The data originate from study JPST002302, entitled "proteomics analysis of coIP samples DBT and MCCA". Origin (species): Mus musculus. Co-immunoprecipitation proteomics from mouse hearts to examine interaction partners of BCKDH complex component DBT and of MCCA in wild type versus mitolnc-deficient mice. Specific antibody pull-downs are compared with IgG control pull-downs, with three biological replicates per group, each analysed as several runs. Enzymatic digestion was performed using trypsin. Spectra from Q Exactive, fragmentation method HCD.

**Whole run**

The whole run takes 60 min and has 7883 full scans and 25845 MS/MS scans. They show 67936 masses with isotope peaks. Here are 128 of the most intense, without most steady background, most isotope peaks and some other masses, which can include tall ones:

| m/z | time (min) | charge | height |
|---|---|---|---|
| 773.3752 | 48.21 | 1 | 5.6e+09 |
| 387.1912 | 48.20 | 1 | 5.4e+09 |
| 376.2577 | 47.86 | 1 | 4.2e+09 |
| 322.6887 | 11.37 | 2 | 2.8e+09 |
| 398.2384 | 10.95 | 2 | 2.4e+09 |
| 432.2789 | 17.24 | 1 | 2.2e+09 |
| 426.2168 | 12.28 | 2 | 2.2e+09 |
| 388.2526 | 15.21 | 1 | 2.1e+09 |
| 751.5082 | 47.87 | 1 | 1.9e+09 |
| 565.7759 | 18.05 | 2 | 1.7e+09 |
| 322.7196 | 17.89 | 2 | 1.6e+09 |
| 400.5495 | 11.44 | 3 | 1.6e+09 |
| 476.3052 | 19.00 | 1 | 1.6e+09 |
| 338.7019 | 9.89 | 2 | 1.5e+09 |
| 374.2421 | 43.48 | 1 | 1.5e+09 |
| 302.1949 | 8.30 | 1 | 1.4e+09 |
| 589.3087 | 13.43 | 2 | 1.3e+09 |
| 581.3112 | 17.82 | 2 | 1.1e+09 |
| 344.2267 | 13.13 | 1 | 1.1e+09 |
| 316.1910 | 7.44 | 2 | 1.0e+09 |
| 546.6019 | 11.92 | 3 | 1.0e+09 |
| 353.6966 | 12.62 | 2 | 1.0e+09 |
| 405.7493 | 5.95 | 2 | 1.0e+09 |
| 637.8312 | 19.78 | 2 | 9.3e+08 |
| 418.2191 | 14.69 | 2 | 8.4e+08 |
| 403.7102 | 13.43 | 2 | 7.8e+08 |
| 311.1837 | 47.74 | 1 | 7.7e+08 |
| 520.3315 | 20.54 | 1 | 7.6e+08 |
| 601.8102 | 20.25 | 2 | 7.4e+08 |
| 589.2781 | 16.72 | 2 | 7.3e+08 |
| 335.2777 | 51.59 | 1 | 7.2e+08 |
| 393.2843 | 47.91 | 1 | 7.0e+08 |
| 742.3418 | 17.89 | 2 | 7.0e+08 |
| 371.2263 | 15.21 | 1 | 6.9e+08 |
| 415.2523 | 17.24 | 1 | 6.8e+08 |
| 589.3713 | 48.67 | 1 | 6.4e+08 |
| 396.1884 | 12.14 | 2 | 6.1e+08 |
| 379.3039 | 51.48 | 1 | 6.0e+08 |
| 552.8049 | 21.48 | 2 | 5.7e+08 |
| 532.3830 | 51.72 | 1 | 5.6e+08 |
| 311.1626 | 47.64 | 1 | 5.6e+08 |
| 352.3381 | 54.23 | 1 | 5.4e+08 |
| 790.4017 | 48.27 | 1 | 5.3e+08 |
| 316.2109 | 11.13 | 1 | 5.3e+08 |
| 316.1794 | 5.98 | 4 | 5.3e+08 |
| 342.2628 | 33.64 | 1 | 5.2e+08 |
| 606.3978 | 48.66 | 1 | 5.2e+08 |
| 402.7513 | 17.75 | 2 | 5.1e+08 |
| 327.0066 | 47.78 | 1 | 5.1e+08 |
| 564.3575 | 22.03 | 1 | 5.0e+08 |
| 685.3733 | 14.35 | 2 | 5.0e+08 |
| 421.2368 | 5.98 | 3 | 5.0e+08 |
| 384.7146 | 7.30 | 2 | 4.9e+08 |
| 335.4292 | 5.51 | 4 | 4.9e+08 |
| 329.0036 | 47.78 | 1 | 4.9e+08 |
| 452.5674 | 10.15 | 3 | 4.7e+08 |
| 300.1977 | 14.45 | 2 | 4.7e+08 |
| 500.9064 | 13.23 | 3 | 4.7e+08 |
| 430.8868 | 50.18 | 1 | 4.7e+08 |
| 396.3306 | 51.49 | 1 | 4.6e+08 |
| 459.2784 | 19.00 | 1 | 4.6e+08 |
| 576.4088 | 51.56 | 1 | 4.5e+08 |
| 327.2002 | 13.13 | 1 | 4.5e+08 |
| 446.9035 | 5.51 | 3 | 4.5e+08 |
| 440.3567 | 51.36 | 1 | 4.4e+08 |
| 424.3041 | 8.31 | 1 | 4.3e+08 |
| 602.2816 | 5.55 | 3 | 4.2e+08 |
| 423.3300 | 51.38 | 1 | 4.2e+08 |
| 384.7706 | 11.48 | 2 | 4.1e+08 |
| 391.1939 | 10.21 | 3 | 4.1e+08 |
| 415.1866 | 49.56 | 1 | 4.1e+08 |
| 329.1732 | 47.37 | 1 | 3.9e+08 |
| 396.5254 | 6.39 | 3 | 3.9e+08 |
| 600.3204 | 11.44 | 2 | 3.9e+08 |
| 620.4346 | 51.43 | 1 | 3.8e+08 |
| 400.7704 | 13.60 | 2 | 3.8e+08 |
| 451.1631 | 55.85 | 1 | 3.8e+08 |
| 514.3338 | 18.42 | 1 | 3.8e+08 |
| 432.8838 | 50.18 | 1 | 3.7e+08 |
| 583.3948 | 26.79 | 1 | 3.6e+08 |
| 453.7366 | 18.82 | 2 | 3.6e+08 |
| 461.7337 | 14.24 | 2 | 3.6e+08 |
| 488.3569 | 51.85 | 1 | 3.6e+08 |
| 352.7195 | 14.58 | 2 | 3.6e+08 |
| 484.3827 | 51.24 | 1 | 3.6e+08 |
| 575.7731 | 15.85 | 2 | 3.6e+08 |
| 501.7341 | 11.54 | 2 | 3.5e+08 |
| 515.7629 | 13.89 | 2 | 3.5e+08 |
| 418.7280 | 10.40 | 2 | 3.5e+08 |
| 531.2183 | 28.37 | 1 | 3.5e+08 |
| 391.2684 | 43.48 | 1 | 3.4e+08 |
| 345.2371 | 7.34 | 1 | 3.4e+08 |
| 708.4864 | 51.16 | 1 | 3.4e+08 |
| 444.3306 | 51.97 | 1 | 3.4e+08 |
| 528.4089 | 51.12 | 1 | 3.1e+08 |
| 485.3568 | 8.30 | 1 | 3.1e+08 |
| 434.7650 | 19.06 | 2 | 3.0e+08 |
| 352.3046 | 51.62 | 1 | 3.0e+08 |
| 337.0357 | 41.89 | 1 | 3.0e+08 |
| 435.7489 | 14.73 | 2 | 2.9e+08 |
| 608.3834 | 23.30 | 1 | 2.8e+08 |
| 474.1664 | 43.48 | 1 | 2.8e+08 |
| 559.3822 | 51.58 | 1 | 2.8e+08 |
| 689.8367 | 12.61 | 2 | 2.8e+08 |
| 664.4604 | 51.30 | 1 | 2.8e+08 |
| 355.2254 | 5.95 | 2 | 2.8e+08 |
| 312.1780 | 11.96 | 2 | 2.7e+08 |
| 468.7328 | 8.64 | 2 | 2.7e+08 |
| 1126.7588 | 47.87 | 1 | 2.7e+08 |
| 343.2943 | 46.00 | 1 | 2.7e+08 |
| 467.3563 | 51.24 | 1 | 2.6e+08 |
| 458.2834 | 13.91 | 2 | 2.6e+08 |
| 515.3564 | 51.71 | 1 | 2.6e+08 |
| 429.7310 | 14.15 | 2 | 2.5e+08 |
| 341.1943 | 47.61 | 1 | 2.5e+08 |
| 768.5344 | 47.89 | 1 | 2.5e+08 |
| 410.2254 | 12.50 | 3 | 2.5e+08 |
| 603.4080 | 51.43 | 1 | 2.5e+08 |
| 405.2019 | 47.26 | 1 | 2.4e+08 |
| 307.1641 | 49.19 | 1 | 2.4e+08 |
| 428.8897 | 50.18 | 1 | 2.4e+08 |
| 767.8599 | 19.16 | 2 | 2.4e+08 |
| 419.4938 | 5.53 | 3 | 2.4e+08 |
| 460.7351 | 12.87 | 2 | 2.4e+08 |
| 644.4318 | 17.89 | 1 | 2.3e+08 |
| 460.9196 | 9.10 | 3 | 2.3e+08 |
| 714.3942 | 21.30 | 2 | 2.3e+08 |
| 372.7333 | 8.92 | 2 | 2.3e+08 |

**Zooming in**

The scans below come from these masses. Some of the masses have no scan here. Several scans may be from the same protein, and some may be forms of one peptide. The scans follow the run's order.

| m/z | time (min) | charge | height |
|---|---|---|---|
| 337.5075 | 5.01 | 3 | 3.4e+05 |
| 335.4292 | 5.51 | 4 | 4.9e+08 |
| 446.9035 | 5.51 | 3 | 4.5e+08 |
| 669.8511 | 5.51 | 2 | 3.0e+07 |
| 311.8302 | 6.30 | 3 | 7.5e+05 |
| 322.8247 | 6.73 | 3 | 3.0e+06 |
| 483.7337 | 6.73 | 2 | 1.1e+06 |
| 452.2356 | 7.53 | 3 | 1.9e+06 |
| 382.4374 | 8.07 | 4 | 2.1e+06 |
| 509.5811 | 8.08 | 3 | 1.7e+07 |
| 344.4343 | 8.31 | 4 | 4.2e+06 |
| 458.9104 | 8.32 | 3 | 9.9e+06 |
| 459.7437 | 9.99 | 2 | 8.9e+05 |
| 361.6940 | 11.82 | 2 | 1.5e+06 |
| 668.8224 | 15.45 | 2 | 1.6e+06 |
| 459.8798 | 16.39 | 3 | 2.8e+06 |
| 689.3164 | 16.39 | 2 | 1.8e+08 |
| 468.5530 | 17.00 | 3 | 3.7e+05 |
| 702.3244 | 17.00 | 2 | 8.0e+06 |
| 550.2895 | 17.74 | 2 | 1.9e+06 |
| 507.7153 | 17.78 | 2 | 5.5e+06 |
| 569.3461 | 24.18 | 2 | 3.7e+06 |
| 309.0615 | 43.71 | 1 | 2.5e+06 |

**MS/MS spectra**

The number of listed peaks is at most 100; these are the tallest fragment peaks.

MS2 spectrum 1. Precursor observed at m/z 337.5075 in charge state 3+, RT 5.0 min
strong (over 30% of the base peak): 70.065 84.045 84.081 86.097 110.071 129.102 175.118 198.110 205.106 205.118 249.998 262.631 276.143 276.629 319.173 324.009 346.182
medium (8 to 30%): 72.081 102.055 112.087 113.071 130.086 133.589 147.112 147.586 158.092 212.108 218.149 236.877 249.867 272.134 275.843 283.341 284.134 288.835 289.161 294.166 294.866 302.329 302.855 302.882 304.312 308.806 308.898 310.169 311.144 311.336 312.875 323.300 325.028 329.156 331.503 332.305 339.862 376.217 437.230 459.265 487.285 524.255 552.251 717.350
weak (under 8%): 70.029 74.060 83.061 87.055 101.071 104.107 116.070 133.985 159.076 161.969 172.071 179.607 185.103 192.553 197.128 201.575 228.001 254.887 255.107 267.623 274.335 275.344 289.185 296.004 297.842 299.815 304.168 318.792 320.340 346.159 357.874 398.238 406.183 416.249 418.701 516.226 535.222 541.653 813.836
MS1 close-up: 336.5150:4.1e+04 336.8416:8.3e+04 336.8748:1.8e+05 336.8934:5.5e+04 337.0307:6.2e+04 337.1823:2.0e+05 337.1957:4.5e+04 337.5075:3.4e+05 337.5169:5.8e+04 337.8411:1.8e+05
Interpretation: HREEIGNR, 99%
Protein: G-rich sequence factor 1 (Grsf1, Q8C5Q4)
Interpreted peaks:
175.118 → y1
289.161 → y2
346.182 → y3
459.265 → y4
717.350 → y6
437.230 → y7^2
294.166 → b2
147.586 → b2^2
212.108 → b3^2
552.251 → b4
276.629 → b4^2
418.701 → b7^2
158.092 → y1-NH3
272.134 → y2-NH3
329.156 → y3-NH3
406.183 → b3-NH3
535.222 → b4-NH3
267.623 → b4-H2O^2
524.255 → a4
331.503 → precursor-H2O^3
84.045 → imm. E-H2O
86.097 → imm. L/I
87.055 → imm. N
102.055 → imm. E
110.071 → imm. H
112.087 → imm. R-NH3

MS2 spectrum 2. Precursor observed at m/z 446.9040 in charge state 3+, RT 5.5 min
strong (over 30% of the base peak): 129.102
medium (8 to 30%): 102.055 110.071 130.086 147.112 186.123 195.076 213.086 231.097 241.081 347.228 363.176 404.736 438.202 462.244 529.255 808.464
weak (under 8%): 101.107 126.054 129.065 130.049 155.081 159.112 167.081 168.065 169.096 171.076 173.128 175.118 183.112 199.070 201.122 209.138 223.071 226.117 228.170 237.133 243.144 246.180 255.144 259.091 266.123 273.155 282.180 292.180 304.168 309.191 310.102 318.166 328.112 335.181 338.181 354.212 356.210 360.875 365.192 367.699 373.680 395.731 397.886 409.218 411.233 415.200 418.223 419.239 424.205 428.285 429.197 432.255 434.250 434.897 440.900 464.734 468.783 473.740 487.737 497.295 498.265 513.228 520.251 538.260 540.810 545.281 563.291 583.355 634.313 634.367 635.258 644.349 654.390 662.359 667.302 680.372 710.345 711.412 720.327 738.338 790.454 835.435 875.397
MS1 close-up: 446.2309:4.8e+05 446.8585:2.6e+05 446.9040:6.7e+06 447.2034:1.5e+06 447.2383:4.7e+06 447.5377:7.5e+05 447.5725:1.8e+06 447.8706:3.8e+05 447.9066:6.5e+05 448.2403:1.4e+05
Interpretation: EESGKPGAHVTVK, 99%
Protein: Heterogeneous nuclear ribonucleoproteins A2/B1 (Hnrnpa2b1, O88569)
Interpreted peaks:
147.112 → y1
246.180 → y2
347.228 → y3
583.355 → y5
292.180 → y5^2
654.390 → y6
711.412 → y7
356.210 → y7^2
808.464 → y8
404.736 → y8^2
468.783 → y9^2
497.295 → y10^2
540.810 → y11^2
360.875 → y11^3
259.091 → b2
266.123 → b5^2
129.102 → y1-H2O
130.086 → y1-NH3
228.170 → y2-H2O
428.285 → y4-H2O
790.454 → y8-H2O
395.731 → y8-H2O^2
241.081 → b2-H2O
328.112 → b3-H2O
513.228 → b5-H2O
667.302 → b7-H2O
738.338 → b8-H2O
875.397 → b9-H2O
438.202 → b9-H2O^2
487.737 → b10-H2O^2
538.260 → b11-H2O^2
102.055 → a1
231.097 → a2
440.900 → precursor-H2O^3
129.065 → internal GA
155.081 → internal PG
173.128 → internal VT-CO
183.112 → internal VT-H2O
186.123 → internal GK
201.122 → internal VT
209.138 → internal HV-CO
226.117 → internal PGA
237.133 → internal HV
255.144 → internal SGK-H2O
273.155 → internal SGK
338.181 → internal HVT
354.212 → internal KPGA
363.176 → internal PGAH
365.192 → internal GAHV
409.218 → internal AHVT
462.244 → internal PGAHV
563.291 → internal PGAHVT
101.107 → imm. K
110.071 → imm. H

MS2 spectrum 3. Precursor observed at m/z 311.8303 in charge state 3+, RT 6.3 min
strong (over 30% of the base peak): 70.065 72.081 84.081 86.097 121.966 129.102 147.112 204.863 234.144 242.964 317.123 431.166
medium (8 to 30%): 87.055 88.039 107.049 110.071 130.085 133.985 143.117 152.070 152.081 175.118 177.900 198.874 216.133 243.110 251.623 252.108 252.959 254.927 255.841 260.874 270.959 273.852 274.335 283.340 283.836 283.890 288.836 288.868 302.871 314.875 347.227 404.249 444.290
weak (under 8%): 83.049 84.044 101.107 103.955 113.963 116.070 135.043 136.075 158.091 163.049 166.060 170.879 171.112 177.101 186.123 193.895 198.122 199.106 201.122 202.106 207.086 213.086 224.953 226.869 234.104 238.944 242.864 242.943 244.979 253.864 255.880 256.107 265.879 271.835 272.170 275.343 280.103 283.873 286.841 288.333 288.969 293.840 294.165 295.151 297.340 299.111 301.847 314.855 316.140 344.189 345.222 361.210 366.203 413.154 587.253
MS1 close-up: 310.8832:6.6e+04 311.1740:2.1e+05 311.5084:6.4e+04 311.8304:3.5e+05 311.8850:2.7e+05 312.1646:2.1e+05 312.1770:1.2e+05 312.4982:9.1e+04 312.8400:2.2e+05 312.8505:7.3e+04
Interpretation: YH(+15.99)NVGLSK, 75% or anything else, 25%
Protein: Heterogeneous nuclear ribonucleoprotein D0 (Hnrnpd, Q60668), if the peptide is right
Interpreted peaks:
147.112 → y1
234.144 → y2
347.227 → y3
404.249 → y4
317.123 → b2
431.166 → b3
587.253 → b5
129.102 → y1-H2O
130.085 → y1-NH3
216.133 → y2-H2O
299.111 → b2-H2O
413.154 → b3-H2O
72.081 → imm. V
84.081 → imm. K-NH3
86.097 → imm. L/I
87.055 → imm. N
101.107 → imm. K
110.071 → imm. H
136.075 → imm. Y

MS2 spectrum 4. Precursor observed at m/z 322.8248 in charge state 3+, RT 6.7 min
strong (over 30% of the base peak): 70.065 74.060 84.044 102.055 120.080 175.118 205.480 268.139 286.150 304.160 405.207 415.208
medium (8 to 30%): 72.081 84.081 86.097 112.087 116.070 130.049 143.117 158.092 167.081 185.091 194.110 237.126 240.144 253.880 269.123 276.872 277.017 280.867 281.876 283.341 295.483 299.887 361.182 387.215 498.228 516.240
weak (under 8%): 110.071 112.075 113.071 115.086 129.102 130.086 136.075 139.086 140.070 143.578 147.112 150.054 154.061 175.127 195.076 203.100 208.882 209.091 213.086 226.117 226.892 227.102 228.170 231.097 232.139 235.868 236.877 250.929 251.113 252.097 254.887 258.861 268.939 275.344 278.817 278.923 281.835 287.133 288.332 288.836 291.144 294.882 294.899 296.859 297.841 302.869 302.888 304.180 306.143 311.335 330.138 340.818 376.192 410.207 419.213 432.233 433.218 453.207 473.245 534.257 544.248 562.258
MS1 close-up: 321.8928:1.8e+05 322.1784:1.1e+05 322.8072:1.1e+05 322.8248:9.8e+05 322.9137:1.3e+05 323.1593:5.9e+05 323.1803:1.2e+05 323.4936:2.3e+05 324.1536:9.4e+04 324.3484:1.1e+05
Interpretation: ERFETER, 99%
Protein: Isoform 5 of LIM domain-binding protein 3 (Ldb3, Q9JKS4-5)
Interpreted peaks:
175.118 → y1
304.160 → y2
405.207 → y3
419.213 → y6^2
286.150 → b2
143.578 → b2^2
433.218 → b3
562.258 → b4
158.092 → y1-NH3
287.133 → y2-NH3
516.240 → y4-H2O
410.207 → y6-H2O^2
268.139 → b2-H2O
269.123 → b2-NH3
415.208 → b3-H2O
544.248 → b4-H2O
102.055 → a1
203.100 → internal ET-CO
213.086 → internal ET-H2O
231.097 → internal ET
74.060 → imm. T
84.044 → imm. E-H2O
112.087 → imm. R-NH3
120.080 → imm. F

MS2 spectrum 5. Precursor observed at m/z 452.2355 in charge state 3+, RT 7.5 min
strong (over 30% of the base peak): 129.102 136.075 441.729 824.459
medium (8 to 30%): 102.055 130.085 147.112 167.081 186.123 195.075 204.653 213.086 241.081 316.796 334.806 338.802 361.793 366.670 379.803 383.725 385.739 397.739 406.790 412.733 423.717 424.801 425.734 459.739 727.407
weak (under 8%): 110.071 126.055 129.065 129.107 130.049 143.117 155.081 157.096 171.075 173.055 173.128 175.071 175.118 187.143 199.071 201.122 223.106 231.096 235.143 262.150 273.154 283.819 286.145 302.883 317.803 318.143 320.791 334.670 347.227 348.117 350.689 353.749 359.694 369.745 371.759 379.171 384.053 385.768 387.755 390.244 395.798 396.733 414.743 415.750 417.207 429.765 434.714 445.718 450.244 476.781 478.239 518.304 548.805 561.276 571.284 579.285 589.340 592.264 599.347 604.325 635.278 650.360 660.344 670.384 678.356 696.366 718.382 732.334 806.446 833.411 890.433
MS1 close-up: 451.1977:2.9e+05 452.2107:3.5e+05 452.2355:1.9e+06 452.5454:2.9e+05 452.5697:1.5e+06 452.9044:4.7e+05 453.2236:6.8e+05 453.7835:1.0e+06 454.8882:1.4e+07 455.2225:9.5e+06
Compared with scan 2, the neutral mass is about 15.99 Da heavier. Shared peaks include scan 2's y1 and y3. Moved by the same mass, divided by the ion's charge: scan 2's y5 to 599.347, y6 to 670.384, y7 to 727.407, y8 to 824.459, y8^2 to 412.733.
Interpretation: EESGKPGAH(+15.99)VTVK, 70% or anything else, 30%
Protein: Heterogeneous nuclear ribonucleoproteins A2/B1 (Hnrnpa2b1, O88569), if the peptide is right
Interpreted peaks:
147.112 → y1
347.227 → y3
599.347 → y5
670.384 → y6
727.407 → y7
824.459 → y8
412.733 → y8^2
476.781 → y9^2
548.805 → y11^2
129.102 → y1-H2O
130.085 → y1-NH3
806.446 → y8-H2O
604.325 → y12-H2O^2
241.081 → b2-H2O
102.055 → a1
231.096 → a2
273.154 → internal SGK
379.171 → internal PGAH(+15.99)
478.239 → internal PGAH(+15.99)V
579.285 → internal PGAH(+15.99)VT
110.071 → imm. H

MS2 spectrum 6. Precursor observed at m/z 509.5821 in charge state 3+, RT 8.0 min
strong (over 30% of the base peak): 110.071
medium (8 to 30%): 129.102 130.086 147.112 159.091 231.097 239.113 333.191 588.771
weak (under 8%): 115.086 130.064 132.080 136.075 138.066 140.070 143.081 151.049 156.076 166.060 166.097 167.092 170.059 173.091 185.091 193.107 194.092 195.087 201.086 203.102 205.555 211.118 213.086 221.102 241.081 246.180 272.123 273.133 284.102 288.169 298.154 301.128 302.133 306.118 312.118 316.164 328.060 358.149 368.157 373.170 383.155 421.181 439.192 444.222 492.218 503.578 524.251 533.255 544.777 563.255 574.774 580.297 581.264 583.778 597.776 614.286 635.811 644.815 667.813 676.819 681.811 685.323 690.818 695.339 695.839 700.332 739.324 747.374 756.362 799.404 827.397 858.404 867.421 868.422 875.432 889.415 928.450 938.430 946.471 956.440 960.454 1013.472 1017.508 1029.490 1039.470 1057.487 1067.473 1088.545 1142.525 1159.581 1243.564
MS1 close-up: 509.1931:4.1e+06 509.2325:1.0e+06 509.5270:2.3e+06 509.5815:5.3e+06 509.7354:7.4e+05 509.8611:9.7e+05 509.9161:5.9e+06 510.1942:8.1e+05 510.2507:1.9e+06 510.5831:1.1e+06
Interpretation: HTEAAAAQREEWK, 99%
Protein: Heterogeneous nuclear ribonucleoprotein D0 (Hnrnpd, Q60668)
Interpreted peaks:
147.112 → y1
333.191 → y2
747.374 → y5
875.432 → y6
946.471 → y7
1017.508 → y8
1088.545 → y9
544.777 → y9^2
1159.581 → y10
580.297 → y10^2
644.815 → y11^2
695.339 → y12^2
239.113 → b2
368.157 → b3
439.192 → b4
581.264 → b6
533.255 → b10^2
597.776 → b11^2
690.818 → b12^2
129.102 → y1-H2O
130.086 → y1-NH3
316.164 → y2-NH3
444.222 → y3-H2O
858.404 → y6-NH3
635.811 → y11-H2O^2
221.102 → b2-H2O
421.181 → b4-H2O
492.218 → b5-H2O
563.255 → b6-H2O
524.251 → b10-H2O^2
588.771 → b11-H2O^2
681.811 → b12-H2O^2
211.118 → a2
503.578 → precursor-H2O^3
115.086 → internal AA-CO
143.081 → internal AA
173.091 → internal EA-CO
201.086 → internal EA
203.102 → internal TE-CO
213.086 → internal TE-H2O
231.097 → internal TE
272.123 → internal EAA
302.133 → internal TEA
373.170 → internal TEAA
110.071 → imm. H
159.091 → imm. W
695.839 → y12^2+i

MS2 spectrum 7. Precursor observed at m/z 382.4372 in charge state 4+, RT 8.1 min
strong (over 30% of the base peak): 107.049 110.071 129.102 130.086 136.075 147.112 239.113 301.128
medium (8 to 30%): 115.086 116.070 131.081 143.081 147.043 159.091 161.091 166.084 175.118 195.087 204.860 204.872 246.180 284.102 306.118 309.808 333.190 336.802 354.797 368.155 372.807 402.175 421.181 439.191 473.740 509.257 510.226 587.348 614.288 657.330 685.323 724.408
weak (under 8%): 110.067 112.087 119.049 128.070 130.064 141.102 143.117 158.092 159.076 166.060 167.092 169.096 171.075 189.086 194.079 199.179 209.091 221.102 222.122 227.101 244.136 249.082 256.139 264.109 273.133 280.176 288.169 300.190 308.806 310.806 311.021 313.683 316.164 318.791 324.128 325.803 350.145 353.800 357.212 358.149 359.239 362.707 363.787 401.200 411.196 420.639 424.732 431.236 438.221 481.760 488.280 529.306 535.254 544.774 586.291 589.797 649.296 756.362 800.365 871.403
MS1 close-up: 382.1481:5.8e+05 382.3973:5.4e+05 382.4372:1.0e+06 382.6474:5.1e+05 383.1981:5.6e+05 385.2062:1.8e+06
Same neutral mass as scan 6, at another charge and at about the same time. Shared peaks include scan 6's b2, b3, b4, y1, y2 and y9^2.
Interpretation: HTEAAAAQREEWK, 99%
Protein: Heterogeneous nuclear ribonucleoprotein D0 (Hnrnpd, Q60668)
Interpreted peaks:
147.112 → y1
333.190 → y2
438.221 → y6^2
473.740 → y7^2
316.164 → y7^3
509.257 → y8^2
544.774 → y9^2
239.113 → b2
368.155 → b3
439.191 → b4
510.226 → b5
129.102 → y1-H2O
130.086 → y1-NH3
221.102 → b2-H2O
350.145 → b3-H2O
421.181 → b4-H2O
411.196 → a4
110.071 → imm. H
112.087 → imm. R-NH3
159.091 → imm. W
Probably co-isolated: STSATDTHHVELAR, 4+, precursor 381.94. Ions: y1 175.118, b2 189.086, y3 359.239, y4 488.280, y5 587.348, y6 724.408

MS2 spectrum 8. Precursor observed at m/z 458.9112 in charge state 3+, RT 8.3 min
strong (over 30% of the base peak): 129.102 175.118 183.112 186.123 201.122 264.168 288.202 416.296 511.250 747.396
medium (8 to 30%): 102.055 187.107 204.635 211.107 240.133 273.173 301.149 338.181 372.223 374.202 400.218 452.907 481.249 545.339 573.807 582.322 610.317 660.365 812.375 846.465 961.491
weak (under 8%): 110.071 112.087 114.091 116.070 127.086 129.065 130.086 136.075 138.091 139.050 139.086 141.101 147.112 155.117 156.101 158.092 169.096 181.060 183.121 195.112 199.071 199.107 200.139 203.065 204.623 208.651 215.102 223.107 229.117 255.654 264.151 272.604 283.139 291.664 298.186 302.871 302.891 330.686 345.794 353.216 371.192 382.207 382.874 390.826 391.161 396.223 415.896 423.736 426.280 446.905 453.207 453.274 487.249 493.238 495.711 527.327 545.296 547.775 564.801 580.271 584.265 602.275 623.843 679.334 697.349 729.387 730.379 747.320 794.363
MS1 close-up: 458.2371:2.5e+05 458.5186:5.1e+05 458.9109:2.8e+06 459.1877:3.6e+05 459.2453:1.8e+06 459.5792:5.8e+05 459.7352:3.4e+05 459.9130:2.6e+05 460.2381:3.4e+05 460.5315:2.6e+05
Interpretation: EVGKDVSDEKLR, 99%
Protein: Citrate synthase, mitochondrial (Cs, Q9CZU6)
Interpreted peaks:
175.118 → y1
288.202 → y2
416.296 → y3
208.651 → y3^2
545.339 → y4
273.173 → y4^2
660.365 → y5
330.686 → y5^2
747.396 → y6
374.202 → y6^2
846.465 → y7
423.736 → y7^2
961.491 → y8
481.249 → y8^2
545.296 → y9^2
573.807 → y10^2
382.874 → y10^3
415.896 → y11^3
229.117 → b2
158.092 → y1-NH3
200.139 → y3-NH3^2
527.327 → y4-H2O
264.168 → y4-H2O^2
729.387 → y6-H2O
564.801 → y10-H2O^2
211.107 → b2-H2O
396.223 → b4-H2O
199.107 → b4-NH3^2
511.250 → b5-H2O
610.317 → b6-H2O
697.349 → b7-H2O
812.375 → b8-H2O
102.055 → a1
201.122 → a2
452.907 → precursor-H2O^3
169.096 → internal VS-H2O
186.123 → internal GK
187.107 → internal VS
203.065 → internal SD
215.102 → internal DV
301.149 → internal GKD
400.218 → internal VGKD
112.087 → imm. R-NH3

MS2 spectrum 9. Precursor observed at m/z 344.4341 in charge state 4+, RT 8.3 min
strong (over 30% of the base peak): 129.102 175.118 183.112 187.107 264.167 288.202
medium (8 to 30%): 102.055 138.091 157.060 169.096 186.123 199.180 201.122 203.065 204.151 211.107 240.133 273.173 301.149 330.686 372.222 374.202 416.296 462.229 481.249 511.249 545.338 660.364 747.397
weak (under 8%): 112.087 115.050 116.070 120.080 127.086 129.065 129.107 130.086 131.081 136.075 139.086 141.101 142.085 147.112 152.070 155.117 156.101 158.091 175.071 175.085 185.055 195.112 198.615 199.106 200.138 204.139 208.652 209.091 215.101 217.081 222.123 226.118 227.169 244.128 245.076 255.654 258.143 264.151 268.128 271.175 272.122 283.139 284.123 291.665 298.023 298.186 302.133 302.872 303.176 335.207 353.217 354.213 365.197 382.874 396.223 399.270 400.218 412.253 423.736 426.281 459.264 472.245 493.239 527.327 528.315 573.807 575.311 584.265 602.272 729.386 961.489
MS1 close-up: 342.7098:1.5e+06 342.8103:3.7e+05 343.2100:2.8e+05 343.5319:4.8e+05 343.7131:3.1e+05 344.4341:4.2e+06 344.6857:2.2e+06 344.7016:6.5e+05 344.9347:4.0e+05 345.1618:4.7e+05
The same neutral mass as scan 8, at another charge and at about the same time. The peaks in common include scan 8's y5^2, y6, y6^2, y7^2, y8, y8^2, y10^2 and y10^3.
Interpretation: EVGKDVSDEKLR, 99%
Protein: Citrate synthase, mitochondrial (Cs, Q9CZU6)
Interpreted peaks:
175.118 → y1
288.202 → y2
416.296 → y3
208.652 → y3^2
545.338 → y4
273.173 → y4^2
660.364 → y5
330.686 → y5^2
747.397 → y6
374.202 → y6^2
423.736 → y7^2
961.489 → y8
481.249 → y8^2
573.807 → y10^2
382.874 → y10^3
158.091 → y1-NH3
271.175 → y2-NH3
399.270 → y3-NH3
200.138 → y3-NH3^2
527.327 → y4-H2O
528.315 → y4-NH3
264.167 → y4-H2O^2
729.386 → y6-H2O
365.197 → y6-H2O^2
472.245 → y8-H2O^2
211.107 → b2-H2O
268.128 → b3-H2O
396.223 → b4-H2O
198.615 → b4-H2O^2
199.106 → b4-NH3^2
511.249 → b5-H2O
102.055 → a1
201.122 → a2
258.143 → a3
169.096 → internal VS-H2O
175.071 → internal SD-CO
185.055 → internal SD-H2O
186.123 → internal GK
187.107 → internal VS
203.065 → internal SD
215.101 → internal DV
217.081 → internal DE-CO
244.128 → internal KD
245.076 → internal DE
284.123 → internal DVS-H2O
301.149 → internal GKD
302.133 → internal DVS
400.218 → internal VGKD
112.087 → imm. R-NH3

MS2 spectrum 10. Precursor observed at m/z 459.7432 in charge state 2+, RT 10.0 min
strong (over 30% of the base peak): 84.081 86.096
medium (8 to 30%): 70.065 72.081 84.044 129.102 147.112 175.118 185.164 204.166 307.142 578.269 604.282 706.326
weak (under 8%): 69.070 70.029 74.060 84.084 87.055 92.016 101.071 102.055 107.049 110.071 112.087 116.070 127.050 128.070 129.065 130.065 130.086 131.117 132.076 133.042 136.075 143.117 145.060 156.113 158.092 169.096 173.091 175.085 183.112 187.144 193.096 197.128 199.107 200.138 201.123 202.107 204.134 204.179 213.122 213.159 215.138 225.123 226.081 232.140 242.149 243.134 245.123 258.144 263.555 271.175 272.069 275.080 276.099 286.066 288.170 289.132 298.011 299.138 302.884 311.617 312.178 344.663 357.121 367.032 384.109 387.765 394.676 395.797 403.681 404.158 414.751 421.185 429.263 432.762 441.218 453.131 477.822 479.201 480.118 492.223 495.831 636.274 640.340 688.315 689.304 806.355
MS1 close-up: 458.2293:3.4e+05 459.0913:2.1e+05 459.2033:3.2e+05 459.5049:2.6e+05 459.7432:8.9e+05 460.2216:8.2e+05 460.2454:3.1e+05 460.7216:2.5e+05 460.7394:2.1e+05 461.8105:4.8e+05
Interpretation: VLQVSC(+57.02)GR, 98%
Protein: RCC1-like G exchanging factor-like protein (Rcc1l, Q9CYF5)
Interpreted peaks:
175.118 → y1
232.140 → y2
479.201 → y4
578.269 → y5
706.326 → y6
213.159 → b2
158.092 → y1-NH3
688.315 → y6-H2O
689.304 → y6-NH3
344.663 → y6-H2O^2
185.164 → a2
404.158 → internal VSC(+57.02)G
72.081 → imm. V
84.044 → imm. Q-NH3
86.096 → imm. L/I
101.071 → imm. Q
112.087 → imm. R-NH3
133.042 → imm. C(cam)

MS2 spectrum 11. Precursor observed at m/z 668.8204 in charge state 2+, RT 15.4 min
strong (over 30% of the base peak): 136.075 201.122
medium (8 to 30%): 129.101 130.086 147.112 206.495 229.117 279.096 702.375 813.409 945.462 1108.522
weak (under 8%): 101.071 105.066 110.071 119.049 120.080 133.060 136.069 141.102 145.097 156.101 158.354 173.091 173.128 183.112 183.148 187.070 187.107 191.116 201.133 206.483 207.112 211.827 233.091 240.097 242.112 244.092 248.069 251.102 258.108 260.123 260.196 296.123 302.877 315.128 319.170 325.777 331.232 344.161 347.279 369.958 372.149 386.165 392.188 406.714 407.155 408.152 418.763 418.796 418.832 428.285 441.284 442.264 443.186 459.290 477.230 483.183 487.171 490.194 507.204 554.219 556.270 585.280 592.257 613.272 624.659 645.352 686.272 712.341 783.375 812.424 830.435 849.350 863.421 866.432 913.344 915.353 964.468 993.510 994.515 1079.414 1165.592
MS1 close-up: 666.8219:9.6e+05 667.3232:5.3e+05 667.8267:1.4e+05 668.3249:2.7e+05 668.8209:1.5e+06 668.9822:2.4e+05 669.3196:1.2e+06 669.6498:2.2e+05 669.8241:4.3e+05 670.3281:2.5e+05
Interpretation: DIYDQGGEQAIK, 99%
Protein: DnaJ homolog subfamily A member 4 (Dnaja4, Q9JMC3)
Interpreted peaks:
147.112 → y1
260.196 → y2
331.232 → y3
459.290 → y4
645.352 → y6
702.375 → y7
830.435 → y8
945.462 → y9
1108.522 → y10
229.117 → b2
507.204 → b4
129.101 → y1-H2O
130.086 → y1-NH3
442.264 → y4-NH3
812.424 → y8-H2O
813.409 → y8-NH3
406.714 → y8-H2O^2
201.122 → a2
187.070 → internal GE
240.097 → internal EQ-H2O
244.092 → internal DQ
251.102 → internal YD-CO
258.108 → internal EQ
279.096 → internal YD
315.128 → internal GEQ
372.149 → internal QGGE
386.165 → internal GEQA
407.155 → internal YDQ
101.071 → imm. Q
136.075 → imm. Y
Probably co-isolated: FAQEHVAPLVSSM(+15.99)DENSK, 3+, precursor 668.98. Ions: y4 477.230, y5 592.257, b5 613.272, b6 712.341, b7 783.375, b9 993.510

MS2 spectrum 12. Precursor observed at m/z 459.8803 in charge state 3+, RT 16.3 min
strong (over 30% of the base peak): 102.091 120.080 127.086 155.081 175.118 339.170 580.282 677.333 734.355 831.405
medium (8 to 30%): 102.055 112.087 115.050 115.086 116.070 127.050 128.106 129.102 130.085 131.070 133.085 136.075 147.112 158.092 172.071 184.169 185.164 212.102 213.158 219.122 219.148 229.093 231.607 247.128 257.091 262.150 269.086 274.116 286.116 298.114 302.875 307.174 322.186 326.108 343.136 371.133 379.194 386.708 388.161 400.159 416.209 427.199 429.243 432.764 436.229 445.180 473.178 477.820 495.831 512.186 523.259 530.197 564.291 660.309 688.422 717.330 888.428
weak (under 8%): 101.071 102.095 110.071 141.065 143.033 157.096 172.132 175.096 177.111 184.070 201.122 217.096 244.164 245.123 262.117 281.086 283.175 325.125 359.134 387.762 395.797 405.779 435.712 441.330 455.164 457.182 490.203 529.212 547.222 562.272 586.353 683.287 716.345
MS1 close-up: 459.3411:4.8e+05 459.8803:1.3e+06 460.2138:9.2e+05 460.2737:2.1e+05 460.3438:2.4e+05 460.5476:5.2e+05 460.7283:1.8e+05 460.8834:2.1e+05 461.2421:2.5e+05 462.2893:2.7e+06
Interpretation: GGGGNFGPGPGSNFR, 99%
Protein: Heterogeneous nuclear ribonucleoproteins A2/B1 (Hnrnpa2b1, O88569)
Interpreted peaks:
175.118 → y1
322.186 → y2
436.229 → y3
523.259 → y4
580.282 → y5
677.333 → y6
339.170 → y6^2
734.355 → y7
831.405 → y8
416.209 → y8^2
888.428 → y9
115.050 → b2
172.071 → b3
229.093 → b4
343.136 → b5
490.203 → b6
547.222 → b7
158.092 → y1-NH3
562.272 → y5-H2O
660.309 → y6-NH3
716.345 → y7-H2O
717.330 → y7-NH3
435.712 → y9-H2O^2
325.125 → b5-H2O
326.108 → b5-NH3
473.178 → b6-NH3
529.212 → b7-H2O
530.197 → b7-NH3
683.287 → b9-H2O
127.086 → internal GP-CO
155.081 → internal GP
212.102 → internal GPG
262.117 → internal NF
286.116 → internal GGGN
112.087 → imm. R-NH3
120.080 → imm. F

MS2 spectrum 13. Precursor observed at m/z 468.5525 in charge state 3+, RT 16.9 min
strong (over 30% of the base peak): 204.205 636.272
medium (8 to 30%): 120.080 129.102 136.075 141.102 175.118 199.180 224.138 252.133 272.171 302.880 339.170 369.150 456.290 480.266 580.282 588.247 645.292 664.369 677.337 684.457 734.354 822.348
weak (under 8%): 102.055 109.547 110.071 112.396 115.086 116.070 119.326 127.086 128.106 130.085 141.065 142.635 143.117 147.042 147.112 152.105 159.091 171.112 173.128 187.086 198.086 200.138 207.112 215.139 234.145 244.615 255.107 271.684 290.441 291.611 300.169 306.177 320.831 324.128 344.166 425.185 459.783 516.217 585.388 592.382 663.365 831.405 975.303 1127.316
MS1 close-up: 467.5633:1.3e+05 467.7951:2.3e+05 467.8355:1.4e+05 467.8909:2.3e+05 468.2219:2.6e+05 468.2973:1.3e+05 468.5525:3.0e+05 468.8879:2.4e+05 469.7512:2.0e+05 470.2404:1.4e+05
Relative to scan 12, this peptide measures about 26.02 Da heavier. Recurring here: scan 12's y1, y5, y6, y6^2, y7 and y8. Shifted by that mass: scan 12's b2 to 141.065, b3 to 198.086, b4 to 255.107, b5 to 369.150, b6 to 516.217.
Interpretation: (+26.02)-GGGGNFGPGPGSNFR, 90%
Protein: Heterogeneous nuclear ribonucleoproteins A2/B1 (Hnrnpa2b1, O88569)
Interpreted peaks:
175.118 → y1
580.282 → y5
677.337 → y6
339.170 → y6^2
734.354 → y7
831.405 → y8
141.065 → b2
198.086 → b3
255.107 → b4
369.150 → b5
516.217 → b6
252.133 → internal PGP
120.080 → imm. F

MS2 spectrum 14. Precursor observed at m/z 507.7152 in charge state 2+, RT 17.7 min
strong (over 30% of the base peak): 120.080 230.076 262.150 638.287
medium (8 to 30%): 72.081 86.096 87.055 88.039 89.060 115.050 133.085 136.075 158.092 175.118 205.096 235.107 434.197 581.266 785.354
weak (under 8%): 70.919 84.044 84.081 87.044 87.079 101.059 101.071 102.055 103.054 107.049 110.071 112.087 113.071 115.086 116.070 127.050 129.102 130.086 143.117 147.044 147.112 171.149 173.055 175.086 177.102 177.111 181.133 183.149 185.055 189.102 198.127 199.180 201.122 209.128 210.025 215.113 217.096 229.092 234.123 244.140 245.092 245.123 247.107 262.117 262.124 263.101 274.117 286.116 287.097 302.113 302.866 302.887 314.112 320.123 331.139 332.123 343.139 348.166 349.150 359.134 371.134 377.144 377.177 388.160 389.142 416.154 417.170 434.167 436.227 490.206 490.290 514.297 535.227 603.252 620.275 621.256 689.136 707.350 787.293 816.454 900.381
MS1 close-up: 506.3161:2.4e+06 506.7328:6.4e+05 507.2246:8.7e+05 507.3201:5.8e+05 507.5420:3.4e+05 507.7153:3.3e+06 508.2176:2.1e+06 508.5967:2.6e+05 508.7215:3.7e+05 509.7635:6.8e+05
Interpretation: GGN(+0.98)FGFGDSR, 99%
Protein: Heterogeneous nuclear ribonucleoproteins A2/B1 (Hnrnpa2b1, O88569)
Interpreted peaks:
175.118 → y1
262.150 → y2
377.177 → y3
434.197 → y4
581.266 → y5
638.287 → y6
785.354 → y7
900.381 → y8
115.050 → b2
230.076 → b3
377.144 → b4
434.167 → b5
158.092 → y1-NH3
244.140 → y2-H2O
245.123 → y2-NH3
417.170 → y4-NH3
620.275 → y6-H2O
621.256 → y6-NH3
359.134 → b4-H2O
416.154 → b5-H2O
87.055 → a2
349.150 → a4
173.055 → internal GN(+0.98)
177.102 → internal FG-CO
205.096 → internal FG
235.107 → internal N(+0.98)F-CO
262.117 → internal GFG
263.101 → internal N(+0.98)F
320.123 → internal GN(+0.98)F
88.039 → imm. D
112.087 → imm. R-NH3
120.080 → imm. F

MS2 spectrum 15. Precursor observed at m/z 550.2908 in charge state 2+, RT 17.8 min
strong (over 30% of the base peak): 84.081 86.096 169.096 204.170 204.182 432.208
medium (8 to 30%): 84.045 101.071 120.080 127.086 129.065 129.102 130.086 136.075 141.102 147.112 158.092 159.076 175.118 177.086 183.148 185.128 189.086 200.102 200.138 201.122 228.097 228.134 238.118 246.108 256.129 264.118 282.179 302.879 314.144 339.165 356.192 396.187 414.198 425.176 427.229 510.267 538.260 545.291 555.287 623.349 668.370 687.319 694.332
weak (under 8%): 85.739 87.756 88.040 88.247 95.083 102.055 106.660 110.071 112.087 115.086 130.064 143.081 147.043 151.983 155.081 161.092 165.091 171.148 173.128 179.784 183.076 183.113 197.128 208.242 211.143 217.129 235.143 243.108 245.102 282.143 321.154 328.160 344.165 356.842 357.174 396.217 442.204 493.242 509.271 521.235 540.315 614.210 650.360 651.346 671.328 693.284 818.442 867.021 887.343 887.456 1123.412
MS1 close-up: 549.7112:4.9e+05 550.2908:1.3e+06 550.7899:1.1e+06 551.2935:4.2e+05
Interpretation: GAAQNIIPASTG, 99%
Protein: Glyceraldehyde-3-phosphate dehydrogenase (Gapdh, P16858)
Interpreted peaks:
177.086 → y2
264.118 → y3
432.208 → y5
545.291 → y6
129.065 → b2
200.102 → b3
328.160 → b4
442.204 → b5
555.287 → b6
668.370 → b7
159.076 → y2-H2O
246.108 → y3-H2O
414.198 → y5-H2O
425.176 → b5-NH3
538.260 → b6-NH3
650.360 → b7-H2O
651.346 → b7-NH3
818.442 → b9-H2O
101.071 → a2
238.118 → internal PAS-H2O
256.129 → internal PAS
282.179 → internal IPA
314.144 → internal AQN
356.192 → internal QNI
357.174 → internal PAST
427.229 → internal AQNI
84.045 → imm. Q-NH3
86.096 → imm. L/I

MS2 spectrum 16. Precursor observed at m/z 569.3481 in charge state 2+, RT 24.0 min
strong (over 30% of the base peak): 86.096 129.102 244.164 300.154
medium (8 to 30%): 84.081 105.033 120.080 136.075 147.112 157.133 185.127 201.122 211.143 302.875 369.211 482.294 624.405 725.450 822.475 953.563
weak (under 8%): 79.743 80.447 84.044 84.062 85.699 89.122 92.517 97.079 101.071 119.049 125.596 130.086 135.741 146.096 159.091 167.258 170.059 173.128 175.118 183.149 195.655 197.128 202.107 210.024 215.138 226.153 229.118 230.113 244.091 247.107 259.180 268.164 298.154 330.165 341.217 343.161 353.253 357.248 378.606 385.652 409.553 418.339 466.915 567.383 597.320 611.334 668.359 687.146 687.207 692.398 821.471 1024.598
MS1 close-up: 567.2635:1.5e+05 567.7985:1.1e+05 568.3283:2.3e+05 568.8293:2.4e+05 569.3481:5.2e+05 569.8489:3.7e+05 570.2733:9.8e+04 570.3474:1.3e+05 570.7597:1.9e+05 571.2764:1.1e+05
Interpretation: LADLTGPIIPK, 99%
Protein: Tropomodulin-1 (Tmod1, P49813)
Interpreted peaks:
147.112 → y1
244.164 → y2
357.248 → y3
567.383 → y5
624.405 → y6
725.450 → y7
953.563 → y9
1024.598 → y10
185.127 → b2
300.154 → b3
668.359 → b7
129.102 → y1-H2O
130.086 → y1-NH3
226.153 → y2-H2O
157.133 → a2
183.149 → internal PI-CO
197.128 → internal LT-H2O
201.122 → internal DL-CO
211.143 → internal PI
215.138 → internal LT
229.118 → internal DL
268.164 → internal GPI
330.165 → internal DLT
369.211 → internal LTGP
84.081 → imm. K-NH3
86.096 → imm. L/I

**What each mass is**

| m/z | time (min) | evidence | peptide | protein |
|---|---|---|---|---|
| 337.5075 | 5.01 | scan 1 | HREEIGNR | Grsf1 |
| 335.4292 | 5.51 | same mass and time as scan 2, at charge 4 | EESGKPGAHVTVK | Hnrnpa2b1 |
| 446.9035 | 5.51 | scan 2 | EESGKPGAHVTVK | Hnrnpa2b1 |
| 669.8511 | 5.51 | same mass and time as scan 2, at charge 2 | EESGKPGAHVTVK | Hnrnpa2b1 |
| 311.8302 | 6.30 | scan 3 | YH(+15.99)NVGLSK (uncertain) | Hnrnpd, if the peptide is right |
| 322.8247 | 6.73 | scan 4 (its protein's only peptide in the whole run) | ERFETER | Ldb3 (rests on one peptide) |
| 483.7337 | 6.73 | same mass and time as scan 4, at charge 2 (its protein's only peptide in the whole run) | ERFETER | Ldb3 (rests on one peptide) |
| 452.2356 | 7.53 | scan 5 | EESGKPGAH(+15.99)VTVK (uncertain) | Hnrnpa2b1, if the peptide is right |
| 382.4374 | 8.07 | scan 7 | HTEAAAAQREEWK | Hnrnpd |
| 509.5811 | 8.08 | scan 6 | HTEAAAAQREEWK | Hnrnpd |
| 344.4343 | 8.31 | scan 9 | EVGKDVSDEKLR | Cs |
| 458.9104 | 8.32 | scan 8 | EVGKDVSDEKLR | Cs |
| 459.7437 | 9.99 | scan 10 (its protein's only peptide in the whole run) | VLQVSC(+57.02)GR | Rcc1l (rests on one peptide) |
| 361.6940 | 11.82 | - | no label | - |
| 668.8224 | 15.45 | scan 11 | DIYDQGGEQAIK | Dnaja4 |
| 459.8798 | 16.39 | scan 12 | GGGGNFGPGPGSNFR | Hnrnpa2b1 |
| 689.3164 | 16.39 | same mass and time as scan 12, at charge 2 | GGGGNFGPGPGSNFR | Hnrnpa2b1 |
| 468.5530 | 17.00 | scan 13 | (+26.02)-GGGGNFGPGPGSNFR | Hnrnpa2b1 |
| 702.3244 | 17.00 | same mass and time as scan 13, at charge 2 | (+26.02)-GGGGNFGPGPGSNFR | Hnrnpa2b1 |
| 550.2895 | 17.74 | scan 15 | GAAQNIIPASTG | Gapdh |
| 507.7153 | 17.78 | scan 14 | GGN(+0.98)FGFGDSR | Hnrnpa2b1 |
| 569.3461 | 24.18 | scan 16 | LADLTGPIIPK | Tmod1 |
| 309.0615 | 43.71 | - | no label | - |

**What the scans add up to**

- Scans 2, 12, 13 and 14: 3 peptides of Heterogeneous nuclear ribonucleoproteins A2/B1 (Hnrnpa2b1, O88569). These scans cover residues 100-112 and 204-228 of its 353 residues. Scan 5 may belong here too.